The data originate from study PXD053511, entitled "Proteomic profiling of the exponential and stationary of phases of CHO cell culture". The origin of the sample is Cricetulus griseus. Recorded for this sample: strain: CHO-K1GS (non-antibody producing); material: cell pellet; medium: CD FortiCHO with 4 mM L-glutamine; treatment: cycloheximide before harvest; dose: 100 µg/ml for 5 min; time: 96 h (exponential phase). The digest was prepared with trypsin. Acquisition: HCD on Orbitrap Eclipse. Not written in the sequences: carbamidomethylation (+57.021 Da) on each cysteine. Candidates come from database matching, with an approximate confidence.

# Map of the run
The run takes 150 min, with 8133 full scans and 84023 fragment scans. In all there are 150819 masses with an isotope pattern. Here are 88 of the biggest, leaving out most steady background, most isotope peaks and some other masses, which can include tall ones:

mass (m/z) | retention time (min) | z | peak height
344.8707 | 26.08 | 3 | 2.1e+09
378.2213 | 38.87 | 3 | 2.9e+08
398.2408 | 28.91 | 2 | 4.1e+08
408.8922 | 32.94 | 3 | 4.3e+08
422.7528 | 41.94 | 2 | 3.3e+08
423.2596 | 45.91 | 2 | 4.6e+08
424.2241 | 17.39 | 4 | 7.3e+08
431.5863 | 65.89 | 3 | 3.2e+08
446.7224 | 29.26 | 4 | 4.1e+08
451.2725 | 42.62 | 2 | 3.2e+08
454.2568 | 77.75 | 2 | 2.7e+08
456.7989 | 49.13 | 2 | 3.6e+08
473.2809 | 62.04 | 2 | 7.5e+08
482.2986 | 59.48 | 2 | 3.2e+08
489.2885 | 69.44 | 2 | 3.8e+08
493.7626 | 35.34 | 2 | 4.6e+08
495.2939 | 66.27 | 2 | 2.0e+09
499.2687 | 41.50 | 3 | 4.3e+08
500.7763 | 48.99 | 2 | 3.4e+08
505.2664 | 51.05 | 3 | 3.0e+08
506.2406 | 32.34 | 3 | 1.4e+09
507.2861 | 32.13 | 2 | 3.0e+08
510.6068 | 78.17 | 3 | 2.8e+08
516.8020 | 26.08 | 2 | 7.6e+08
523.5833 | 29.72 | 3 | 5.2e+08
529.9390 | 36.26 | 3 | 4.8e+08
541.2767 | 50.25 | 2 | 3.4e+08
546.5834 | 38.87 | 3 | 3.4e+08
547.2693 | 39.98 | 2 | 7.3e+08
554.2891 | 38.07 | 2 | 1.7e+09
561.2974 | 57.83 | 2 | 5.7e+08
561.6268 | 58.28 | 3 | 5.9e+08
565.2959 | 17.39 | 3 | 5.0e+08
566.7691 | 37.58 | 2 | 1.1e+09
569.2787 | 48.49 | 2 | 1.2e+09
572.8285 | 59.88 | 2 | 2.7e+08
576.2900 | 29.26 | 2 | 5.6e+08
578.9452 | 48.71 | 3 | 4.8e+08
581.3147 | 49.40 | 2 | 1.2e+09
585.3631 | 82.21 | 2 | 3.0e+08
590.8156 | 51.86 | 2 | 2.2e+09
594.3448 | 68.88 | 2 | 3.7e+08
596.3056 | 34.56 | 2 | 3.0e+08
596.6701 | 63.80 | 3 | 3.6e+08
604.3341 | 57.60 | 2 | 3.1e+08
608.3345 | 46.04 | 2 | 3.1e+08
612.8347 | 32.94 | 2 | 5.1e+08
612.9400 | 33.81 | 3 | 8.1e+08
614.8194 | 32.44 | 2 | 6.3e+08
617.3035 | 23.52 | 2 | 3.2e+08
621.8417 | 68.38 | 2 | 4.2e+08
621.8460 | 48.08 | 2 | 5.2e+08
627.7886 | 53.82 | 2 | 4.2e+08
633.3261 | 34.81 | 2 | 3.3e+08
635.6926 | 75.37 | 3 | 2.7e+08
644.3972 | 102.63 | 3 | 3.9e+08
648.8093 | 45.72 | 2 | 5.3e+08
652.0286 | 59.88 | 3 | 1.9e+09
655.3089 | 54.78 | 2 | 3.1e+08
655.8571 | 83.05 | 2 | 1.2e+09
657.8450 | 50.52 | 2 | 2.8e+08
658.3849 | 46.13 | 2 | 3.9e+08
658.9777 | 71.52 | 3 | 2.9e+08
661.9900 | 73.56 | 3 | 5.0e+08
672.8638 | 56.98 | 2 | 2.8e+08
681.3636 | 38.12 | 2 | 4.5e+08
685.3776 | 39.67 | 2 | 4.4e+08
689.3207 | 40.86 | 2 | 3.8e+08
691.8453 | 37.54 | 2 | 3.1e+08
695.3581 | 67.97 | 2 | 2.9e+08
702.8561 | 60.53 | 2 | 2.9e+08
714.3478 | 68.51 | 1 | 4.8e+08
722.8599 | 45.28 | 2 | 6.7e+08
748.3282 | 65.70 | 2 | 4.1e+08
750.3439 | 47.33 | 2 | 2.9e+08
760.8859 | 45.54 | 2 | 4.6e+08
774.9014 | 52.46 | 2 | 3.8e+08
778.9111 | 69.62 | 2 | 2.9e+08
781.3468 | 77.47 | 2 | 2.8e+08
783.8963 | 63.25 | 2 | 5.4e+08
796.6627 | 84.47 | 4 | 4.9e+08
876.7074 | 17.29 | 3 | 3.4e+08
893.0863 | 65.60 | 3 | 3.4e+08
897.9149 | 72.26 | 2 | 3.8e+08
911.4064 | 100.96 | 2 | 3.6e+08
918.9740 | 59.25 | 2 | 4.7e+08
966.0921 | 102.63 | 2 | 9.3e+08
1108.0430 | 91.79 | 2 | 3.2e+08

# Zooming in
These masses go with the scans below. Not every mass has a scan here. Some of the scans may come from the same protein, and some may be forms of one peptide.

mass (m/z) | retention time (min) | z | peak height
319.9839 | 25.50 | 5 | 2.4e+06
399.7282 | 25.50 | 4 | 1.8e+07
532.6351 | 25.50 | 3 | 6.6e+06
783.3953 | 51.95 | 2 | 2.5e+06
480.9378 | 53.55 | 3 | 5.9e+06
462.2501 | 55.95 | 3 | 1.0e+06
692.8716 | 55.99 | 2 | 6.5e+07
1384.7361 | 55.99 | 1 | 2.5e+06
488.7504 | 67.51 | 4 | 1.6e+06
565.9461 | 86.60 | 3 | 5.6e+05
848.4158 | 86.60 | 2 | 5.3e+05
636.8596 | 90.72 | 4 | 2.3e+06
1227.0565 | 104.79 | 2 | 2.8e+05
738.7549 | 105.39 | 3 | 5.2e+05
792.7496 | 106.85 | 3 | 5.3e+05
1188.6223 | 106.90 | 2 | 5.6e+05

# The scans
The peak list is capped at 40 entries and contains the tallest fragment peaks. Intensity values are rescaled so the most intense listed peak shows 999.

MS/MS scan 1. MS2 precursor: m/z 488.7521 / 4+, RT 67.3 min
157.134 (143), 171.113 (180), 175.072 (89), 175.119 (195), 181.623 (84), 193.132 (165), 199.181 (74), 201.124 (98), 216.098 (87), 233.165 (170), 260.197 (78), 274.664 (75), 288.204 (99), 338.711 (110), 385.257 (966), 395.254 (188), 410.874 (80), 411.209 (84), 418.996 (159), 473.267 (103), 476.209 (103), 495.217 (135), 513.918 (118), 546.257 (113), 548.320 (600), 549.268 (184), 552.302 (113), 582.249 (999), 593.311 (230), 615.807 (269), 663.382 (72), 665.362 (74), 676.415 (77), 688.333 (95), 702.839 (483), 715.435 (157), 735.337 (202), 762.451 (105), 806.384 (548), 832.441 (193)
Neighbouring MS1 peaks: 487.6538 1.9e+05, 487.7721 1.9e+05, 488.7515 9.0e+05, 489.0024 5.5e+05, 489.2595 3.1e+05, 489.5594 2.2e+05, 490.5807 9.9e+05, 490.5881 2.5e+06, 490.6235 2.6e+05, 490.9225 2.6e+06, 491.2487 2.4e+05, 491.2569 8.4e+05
Peak labels: 175.12 y1 +R; 288.20 y2 +L; 385.26 y3 +P; 193.13 y3++; 548.32 y4 +Y; 274.66 y4++; 676.42 y5 +K; 338.71 y5++; 395.25 y6++ +I; 593.31 y15+++; 175.07 b2 +SS; 702.84 b13++; 495.22 internal ITLE(+37.95)
Likeliest peptide: SSPAITLENPDIKYPLR, carrying a calcium ion in place of two protons (+37.947 Da) at an undetermined site
Probability: 40%
From: NADH-cytochrome b5 reductase (H671_2g7251, A0A061IGK9), if the peptide is right

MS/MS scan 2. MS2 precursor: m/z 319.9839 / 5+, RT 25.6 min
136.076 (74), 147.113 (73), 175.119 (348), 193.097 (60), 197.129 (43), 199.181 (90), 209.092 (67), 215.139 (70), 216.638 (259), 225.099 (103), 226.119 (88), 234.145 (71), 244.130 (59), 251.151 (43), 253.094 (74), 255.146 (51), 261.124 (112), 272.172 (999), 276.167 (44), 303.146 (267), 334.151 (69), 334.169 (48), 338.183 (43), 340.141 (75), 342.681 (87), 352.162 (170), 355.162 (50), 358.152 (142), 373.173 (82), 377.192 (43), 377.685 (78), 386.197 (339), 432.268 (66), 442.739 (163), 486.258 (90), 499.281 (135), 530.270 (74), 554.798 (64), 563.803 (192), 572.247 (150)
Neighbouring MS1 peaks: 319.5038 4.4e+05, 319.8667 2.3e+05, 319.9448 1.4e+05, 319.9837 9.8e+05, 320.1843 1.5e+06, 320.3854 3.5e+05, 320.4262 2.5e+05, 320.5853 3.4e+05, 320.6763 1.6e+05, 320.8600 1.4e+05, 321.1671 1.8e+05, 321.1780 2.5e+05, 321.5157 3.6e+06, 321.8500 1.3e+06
Peak labels: 175.12 y1 +R; 432.27 y3 +TR; 216.64 y3++; 342.68 y5++ +HD; 386.20 y6++ +S; 442.74 y7++ +I; 499.28 y8++ +I; 563.80 y9++ +E; 530.27 y4-NH3; 334.17 y5-NH3++; 377.19 y6-H2O++; 377.69 y6-NH3++; 554.80 y9-H2O++; 199.18 a2; 338.18 internal ISH; 355.16 internal DKE-H2O; 373.17 internal DKE; 486.26 internal IDKE
Likeliest peptide: LIDKEIISHDTRR
Probability: 99%
From: NADH-cytochrome b5 reductase (H671_2g7251, A0A061IGK9)

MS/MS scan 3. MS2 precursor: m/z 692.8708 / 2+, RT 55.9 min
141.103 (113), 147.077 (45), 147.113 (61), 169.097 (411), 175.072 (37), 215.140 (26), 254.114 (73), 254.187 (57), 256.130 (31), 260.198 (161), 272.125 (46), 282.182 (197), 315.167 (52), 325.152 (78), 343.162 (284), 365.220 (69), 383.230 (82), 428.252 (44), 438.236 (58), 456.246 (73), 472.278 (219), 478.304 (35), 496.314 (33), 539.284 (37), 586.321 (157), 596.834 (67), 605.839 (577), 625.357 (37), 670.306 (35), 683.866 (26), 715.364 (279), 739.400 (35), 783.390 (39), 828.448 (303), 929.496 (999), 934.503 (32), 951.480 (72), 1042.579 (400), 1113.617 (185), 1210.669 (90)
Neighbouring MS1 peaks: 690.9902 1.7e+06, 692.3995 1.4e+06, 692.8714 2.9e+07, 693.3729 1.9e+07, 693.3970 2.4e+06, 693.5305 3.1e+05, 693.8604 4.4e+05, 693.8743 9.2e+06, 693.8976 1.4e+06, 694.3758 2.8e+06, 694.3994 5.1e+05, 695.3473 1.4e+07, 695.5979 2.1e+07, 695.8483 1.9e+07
Peak labels: 147.11 y1 +K; 260.20 y2 +I; 472.28 y4 +PD; 586.32 y5 +N; 715.36 y6 +E; 828.45 y7 +L; 929.50 y8 +T; 1042.58 y9 +I; 1113.62 y10 +A; 1210.67 y11 +P; 605.84 y11++; 175.07 b2 +SS; 272.13 b3 +P; 343.16 b4 +A; 456.25 b5 +I; 596.83 y11-H2O++; 254.11 b3-H2O; 325.15 b4-H2O; 438.24 b5-H2O; 539.28 b6-H2O; 147.08 a2; 315.17 a4; 428.25 a5; 683.87 parent-H2O++; 141.10 internal PA-CO; 169.10 internal PA; 215.14 internal IT; 256.13 internal SPA; 282.18 internal PAI; 383.23 internal PAIT; 496.31 internal PAITL; 625.36 internal PAITLE
Likeliest peptide: SSPAITLENPDIK
Probability: 99%
From: NADH-cytochrome b5 reductase (H671_2g7251, A0A061IGK9)

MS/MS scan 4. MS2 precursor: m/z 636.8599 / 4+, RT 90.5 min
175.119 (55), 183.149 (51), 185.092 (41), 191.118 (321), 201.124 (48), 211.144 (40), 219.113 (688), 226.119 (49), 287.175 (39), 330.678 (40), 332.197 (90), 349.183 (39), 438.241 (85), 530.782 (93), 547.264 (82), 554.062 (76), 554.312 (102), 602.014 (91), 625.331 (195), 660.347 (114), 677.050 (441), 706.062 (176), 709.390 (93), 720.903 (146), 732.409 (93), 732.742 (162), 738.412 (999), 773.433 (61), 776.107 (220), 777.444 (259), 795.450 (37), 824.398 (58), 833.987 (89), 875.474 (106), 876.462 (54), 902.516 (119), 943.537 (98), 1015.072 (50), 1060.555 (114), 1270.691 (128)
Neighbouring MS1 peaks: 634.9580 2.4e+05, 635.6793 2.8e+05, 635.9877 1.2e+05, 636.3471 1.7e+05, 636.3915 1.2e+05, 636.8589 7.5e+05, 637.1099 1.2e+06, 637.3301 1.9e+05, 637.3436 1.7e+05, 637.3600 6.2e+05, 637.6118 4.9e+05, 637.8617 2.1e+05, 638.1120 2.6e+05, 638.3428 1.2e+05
Peak labels: 175.12 y1 +R; 349.18 y3 +SS; 625.33 y5 +YL; 738.41 y6 +I; 875.47 y7 +H; 438.24 y7++; 1060.56 y9 +GQ; 530.78 y9++; 1270.69 y11 +PI; 720.90 y13++ +GL; 777.44 y14++ +L; 833.99 y15++ +I; 902.52 y16++ +H; 602.01 y16+++; 1015.07 y18++ +PQ; 677.05 y18+++; 706.06 y19+++ +S; 554.06 y20++++ +P; 776.11 y21+++ +L; 219.11 b2 +FA; 332.20 b3 +L; 191.12 a2; 183.15 internal LP-CO; 185.09 internal PS; 201.12 internal LS; 211.14 internal LP; 226.12 internal PQ; 547.26 internal PSPQH; 660.35 internal PSPQHI; 554.31 y20++++ 13C
Likeliest peptide: FALPSPQHILGLPIGQHIYLSSR
Probability: 99%
From: NADH-cytochrome b5 reductase (H671_2g7251, A0A061IGK9)

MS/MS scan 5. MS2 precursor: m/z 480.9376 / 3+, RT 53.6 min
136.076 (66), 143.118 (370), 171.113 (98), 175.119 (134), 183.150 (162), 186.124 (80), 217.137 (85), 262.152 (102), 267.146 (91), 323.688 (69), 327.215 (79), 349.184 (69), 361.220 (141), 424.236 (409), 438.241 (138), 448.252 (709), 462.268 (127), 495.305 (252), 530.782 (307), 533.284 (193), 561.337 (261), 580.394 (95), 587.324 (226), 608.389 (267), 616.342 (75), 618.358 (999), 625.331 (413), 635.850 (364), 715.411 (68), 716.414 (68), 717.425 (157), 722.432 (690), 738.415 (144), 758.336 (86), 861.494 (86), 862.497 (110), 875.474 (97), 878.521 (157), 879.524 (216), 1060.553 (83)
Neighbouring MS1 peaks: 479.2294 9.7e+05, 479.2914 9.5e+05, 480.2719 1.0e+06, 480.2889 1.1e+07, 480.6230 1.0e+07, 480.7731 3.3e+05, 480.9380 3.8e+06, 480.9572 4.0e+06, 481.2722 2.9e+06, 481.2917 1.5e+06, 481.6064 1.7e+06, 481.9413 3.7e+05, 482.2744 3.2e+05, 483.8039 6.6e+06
Against scan 4, the neutral mass is about 1103.62 Da lighter. Recurring here: scan 4's y1, y3, y5, y6, y7, y7++, y9 and y9++.
Peak labels: 175.12 y1 +R; 262.15 y2 +S; 349.18 y3 +S; 462.27 y4 +L; 625.33 y5 +Y; 738.42 y6 +I; 875.47 y7 +H; 438.24 y7++; 1060.55 y9 +GQ; 530.78 y9++; 587.32 y10++ +I; 635.85 y11++ +P; 424.24 y11+++; 171.11 b2 +GL; 143.12 a2; 533.28 internal PIGQH; 136.08 Imm-Y
Likeliest peptide: GLPIGQHIYLSSR
Probability: 99%
From: NADH-cytochrome b5 reductase (H671_2g7251, A0A061IGK9)

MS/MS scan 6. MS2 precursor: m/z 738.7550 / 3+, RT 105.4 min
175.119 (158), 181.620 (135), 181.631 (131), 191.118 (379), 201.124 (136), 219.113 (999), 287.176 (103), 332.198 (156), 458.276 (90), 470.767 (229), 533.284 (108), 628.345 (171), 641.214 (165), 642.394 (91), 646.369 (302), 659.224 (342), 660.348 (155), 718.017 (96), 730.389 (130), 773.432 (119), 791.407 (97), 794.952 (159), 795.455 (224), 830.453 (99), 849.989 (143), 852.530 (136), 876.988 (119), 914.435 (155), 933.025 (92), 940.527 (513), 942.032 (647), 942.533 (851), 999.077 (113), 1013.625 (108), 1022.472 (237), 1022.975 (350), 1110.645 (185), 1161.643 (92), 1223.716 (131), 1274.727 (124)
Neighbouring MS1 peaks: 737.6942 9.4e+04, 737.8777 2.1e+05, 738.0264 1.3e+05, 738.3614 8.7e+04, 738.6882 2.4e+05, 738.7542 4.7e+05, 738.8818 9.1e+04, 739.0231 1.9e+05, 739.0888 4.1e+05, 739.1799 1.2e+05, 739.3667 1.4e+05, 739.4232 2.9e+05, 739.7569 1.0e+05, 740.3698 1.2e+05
Against scan 4, the neutral mass is about 330.17 Da lighter. Shared peaks include that scan's b2 and b3. Shifted by that mass, divided by the ion's charge: that scan's y9 to 730.39 (y6 here), y11 to 940.53 (y8 here), y18++ to 849.99 (y15++ here).
Peak labels: 730.39 y6; 940.53 y8 +PI; 470.77 y8++; 1223.72 y11 +LGL; 849.99 y15++; 942.03 y17++ +PS; 219.11 b2 +FA; 332.20 b3 +L; 1161.64 b11; 1274.73 b12 +L; 933.03 y17-H2O++; 191.12 a2; 533.28 internal PIGQH; 646.37 internal PQHILG; 660.35 internal PSPQHI; 942.53 y17++ 13C
Likeliest peptide: FALPSPQHILGLPIGQHIYL
Probability: 90%
From: NADH-cytochrome b5 reductase (H671_2g7251, A0A061IGK9)

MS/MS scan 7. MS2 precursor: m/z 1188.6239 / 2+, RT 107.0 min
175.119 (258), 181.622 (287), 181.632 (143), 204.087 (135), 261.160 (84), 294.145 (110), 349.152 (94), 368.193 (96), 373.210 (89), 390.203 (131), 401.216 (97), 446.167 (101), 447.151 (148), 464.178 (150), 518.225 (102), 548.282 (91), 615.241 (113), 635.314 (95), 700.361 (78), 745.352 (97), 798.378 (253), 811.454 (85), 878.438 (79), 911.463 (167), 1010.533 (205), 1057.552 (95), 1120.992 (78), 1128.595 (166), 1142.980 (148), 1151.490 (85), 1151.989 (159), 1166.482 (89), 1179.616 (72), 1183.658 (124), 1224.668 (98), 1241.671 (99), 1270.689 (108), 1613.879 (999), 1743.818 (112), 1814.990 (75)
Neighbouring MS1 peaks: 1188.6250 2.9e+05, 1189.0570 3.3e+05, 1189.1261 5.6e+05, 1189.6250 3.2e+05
Peak labels: 373.21 y3 +PEK; 1183.66 y11; 1270.69 y12 +S; 1613.88 y15 +PVF; 349.15 b3 +QGY; 464.18 b4 +D; 446.17 b4-H2O; 447.15 b4-NH3; 745.35 b7-H2O; 1179.62 parent-H2O++
Likeliest peptide: QGYDVSIPVFSPLSTEVALPEK
Probability: 90%
From: Exostosin-2 (Ext2, A0A9J7H1L8)

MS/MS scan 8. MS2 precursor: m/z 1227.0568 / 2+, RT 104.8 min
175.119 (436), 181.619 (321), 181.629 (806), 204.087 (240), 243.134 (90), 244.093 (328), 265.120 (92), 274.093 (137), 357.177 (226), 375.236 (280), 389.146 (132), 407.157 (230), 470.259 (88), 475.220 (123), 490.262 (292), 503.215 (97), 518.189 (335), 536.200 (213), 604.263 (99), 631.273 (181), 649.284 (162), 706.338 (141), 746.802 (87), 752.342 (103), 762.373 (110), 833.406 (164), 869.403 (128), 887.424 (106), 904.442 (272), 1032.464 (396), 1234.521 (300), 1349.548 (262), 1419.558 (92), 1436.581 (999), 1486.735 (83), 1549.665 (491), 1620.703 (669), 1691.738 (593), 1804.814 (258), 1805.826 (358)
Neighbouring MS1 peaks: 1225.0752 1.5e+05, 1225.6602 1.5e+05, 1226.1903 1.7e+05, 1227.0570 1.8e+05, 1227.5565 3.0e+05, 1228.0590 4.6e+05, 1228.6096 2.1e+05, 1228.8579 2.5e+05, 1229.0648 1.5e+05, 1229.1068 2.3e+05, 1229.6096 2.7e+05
Peak labels: 175.12 y1 +R; 375.24 y3 +IS; 490.26 y4 +D; 706.34 y6 +TD; 869.40 y7 +Y; 1032.46 y8 +Y; 1234.52 y10 +SD; 1349.55 y11 +D; 1436.58 y12 +S; 1549.67 y13 +I; 1620.70 y14 +A; 1691.74 y15 +A; 1804.81 y16 +L; 407.16 b3 +EYN; 536.20 b4 +E; 649.28 b5 +L; 762.37 b6 +L; 833.41 b7 +A; 904.44 b8 +A; 1419.56 y12-NH3; 389.15 b3-H2O; 518.19 b4-H2O; 631.27 b5-H2O; 887.42 b8-NH3; 265.12 a2; 243.13 internal EL; 244.09 internal NE; 357.18 internal NEL; 470.26 internal NELL; 1805.83 y16 13C
Likeliest peptide: EYNELLAAISDSDYYTDDISR
Probability: 99%
From: Exostosin-2 (Ext2, A0A9J7H1L8)

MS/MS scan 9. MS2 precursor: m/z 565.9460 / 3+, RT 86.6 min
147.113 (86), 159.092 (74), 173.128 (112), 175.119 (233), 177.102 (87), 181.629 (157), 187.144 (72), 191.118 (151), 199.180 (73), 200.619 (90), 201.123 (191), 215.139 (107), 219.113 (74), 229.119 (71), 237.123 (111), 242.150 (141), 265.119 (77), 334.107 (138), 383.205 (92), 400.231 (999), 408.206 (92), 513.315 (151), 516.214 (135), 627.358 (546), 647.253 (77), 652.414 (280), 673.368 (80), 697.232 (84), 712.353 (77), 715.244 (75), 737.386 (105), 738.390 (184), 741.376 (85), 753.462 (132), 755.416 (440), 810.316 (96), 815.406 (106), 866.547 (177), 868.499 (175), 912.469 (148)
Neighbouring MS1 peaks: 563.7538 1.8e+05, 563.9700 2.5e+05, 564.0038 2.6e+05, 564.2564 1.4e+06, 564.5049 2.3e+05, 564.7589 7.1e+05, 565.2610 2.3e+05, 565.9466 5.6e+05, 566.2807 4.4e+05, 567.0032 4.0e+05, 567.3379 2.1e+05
Peak labels: 175.12 y1 +R; 400.23 y3 +PQ; 200.62 y3++; 513.32 y4 +I; 627.36 y5 +N; 755.42 y6 +Q; 868.50 y7 +L; 334.11 b3 +MSD; 715.24 b6 +MYS; 383.21 y3-NH3; 738.39 y6-NH3; 697.23 b6-H2O; 810.32 b7-H2O; 173.13 internal SI-CO; 201.12 internal SI; 242.15 internal LQ
Likeliest peptide: MSDMYSILQNIPQR
Probability: 99%
From: Exostosin-2 (Ext2, A0A9J7H1L8)

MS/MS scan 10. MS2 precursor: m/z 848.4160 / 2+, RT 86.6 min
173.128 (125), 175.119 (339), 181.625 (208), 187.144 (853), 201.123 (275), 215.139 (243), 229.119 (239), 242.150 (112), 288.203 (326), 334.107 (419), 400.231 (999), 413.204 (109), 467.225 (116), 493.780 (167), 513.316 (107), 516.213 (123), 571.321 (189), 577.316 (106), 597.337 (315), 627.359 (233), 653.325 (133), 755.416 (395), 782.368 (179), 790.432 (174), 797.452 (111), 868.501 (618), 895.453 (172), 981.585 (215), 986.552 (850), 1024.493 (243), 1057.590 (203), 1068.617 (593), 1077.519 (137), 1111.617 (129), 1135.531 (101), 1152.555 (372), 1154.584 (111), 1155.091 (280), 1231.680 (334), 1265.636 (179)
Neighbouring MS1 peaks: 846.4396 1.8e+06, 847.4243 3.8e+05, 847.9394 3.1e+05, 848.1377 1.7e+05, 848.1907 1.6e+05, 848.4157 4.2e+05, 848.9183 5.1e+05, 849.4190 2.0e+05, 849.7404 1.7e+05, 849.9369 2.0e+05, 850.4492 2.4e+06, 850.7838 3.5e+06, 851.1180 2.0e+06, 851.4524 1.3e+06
The same neutral mass as scan 9, at another charge and at about the same time. Recurring here: scan 9's b3, y1, y3, y4, y5, y6 and y7.
Peak labels: 175.12 y1 +R; 400.23 y3 +PQ; 513.32 y4 +I; 627.36 y5 +N; 755.42 y6 +Q; 868.50 y7 +L; 981.59 y8 +I; 1068.62 y9 +S; 1231.68 y10 +Y; 334.11 b3 +MSD
Likeliest peptide: MSDMYSILQNIPQR
Probability: 99%
From: Exostosin-2 (Ext2, A0A9J7H1L8)

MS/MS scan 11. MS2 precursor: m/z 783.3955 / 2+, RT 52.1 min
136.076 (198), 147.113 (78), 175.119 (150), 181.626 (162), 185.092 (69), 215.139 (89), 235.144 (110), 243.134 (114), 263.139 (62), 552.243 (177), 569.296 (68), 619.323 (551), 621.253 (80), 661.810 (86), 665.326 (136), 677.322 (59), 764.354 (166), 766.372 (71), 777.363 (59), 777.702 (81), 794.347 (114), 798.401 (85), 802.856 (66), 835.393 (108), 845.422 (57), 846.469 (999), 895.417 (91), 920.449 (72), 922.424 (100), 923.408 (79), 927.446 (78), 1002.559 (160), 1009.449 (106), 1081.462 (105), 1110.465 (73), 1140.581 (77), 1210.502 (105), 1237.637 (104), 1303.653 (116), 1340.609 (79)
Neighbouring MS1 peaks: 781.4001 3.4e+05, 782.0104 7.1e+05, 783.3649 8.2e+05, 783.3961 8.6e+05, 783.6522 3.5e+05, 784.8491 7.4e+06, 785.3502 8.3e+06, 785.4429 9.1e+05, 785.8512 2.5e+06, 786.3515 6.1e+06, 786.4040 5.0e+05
Peak labels: 175.12 y1 +R; 846.47 y8; 1002.56 y10 +GV; 1303.65 y13 +DDA; 263.14 b2 +YV; 621.25 b6; 235.14 a2; 136.08 Imm-Y
Likeliest peptide: YVDDAGVPVSSTISR
Probability: 90%
From: Exostosin-2 (Ext2, A0A9J7H1L8)
Likely also present: HGDEIITSTTSNYETQTFSSK (3+), giving 147.11 y1; 552.24 b5; 569.30 y5; 665.33 b6; 766.37 b7; 798.40 y7; 927.45 y8

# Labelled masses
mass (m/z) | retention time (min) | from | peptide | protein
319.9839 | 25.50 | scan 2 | LIDKEIISHDTRR | NADH-cytochrome b5 reductase (A0A061IGK9)
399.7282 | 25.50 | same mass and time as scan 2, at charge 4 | LIDKEIISHDTRR | NADH-cytochrome b5 reductase (A0A061IGK9)
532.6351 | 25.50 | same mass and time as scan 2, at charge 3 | LIDKEIISHDTRR | NADH-cytochrome b5 reductase (A0A061IGK9)
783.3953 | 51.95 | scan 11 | YVDDAGVPVSSTISR | Ext2
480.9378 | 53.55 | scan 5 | GLPIGQHIYLSSR | NADH-cytochrome b5 reductase (A0A061IGK9)
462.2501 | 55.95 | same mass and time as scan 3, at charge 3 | SSPAITLENPDIK | NADH-cytochrome b5 reductase (A0A061IGK9)
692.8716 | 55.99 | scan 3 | SSPAITLENPDIK | NADH-cytochrome b5 reductase (A0A061IGK9)
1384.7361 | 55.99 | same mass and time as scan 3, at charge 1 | SSPAITLENPDIK | NADH-cytochrome b5 reductase (A0A061IGK9)
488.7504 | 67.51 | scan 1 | SSPAITLENPDIKYPLR with a calcium ion in place of two protons (+37.947 Da) (unlocalised) (only a guess) | NADH-cytochrome b5 reductase (A0A061IGK9), if the peptide is right
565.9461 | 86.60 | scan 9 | MSDMYSILQNIPQR | Ext2
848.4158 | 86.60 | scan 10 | MSDMYSILQNIPQR | Ext2
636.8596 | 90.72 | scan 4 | FALPSPQHILGLPIGQHIYLSSR | NADH-cytochrome b5 reductase (A0A061IGK9)
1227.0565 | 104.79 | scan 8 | EYNELLAAISDSDYYTDDISR | Ext2
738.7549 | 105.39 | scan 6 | FALPSPQHILGLPIGQHIYL | NADH-cytochrome b5 reductase (A0A061IGK9)
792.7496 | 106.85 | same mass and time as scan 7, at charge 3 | QGYDVSIPVFSPLSTEVALPEK | Ext2
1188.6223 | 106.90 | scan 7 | QGYDVSIPVFSPLSTEVALPEK | Ext2

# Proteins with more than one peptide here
- Scans 2, 3, 4, 5 and 6: 5 peptides of NADH-cytochrome b5 reductase (H671_2g7251, A0A061IGK9). These scans cover residues 64-76, 81-93 and 96-118 of its 335 residues. Scan 1 may belong here too.
- Scans 7, 8, 9, 10 and 11: 4 peptides of Exostosin-2 (Ext2, A0A9J7H1L8). These scans cover residues 114-149, 224-245 and 370-383 of its 752 residues.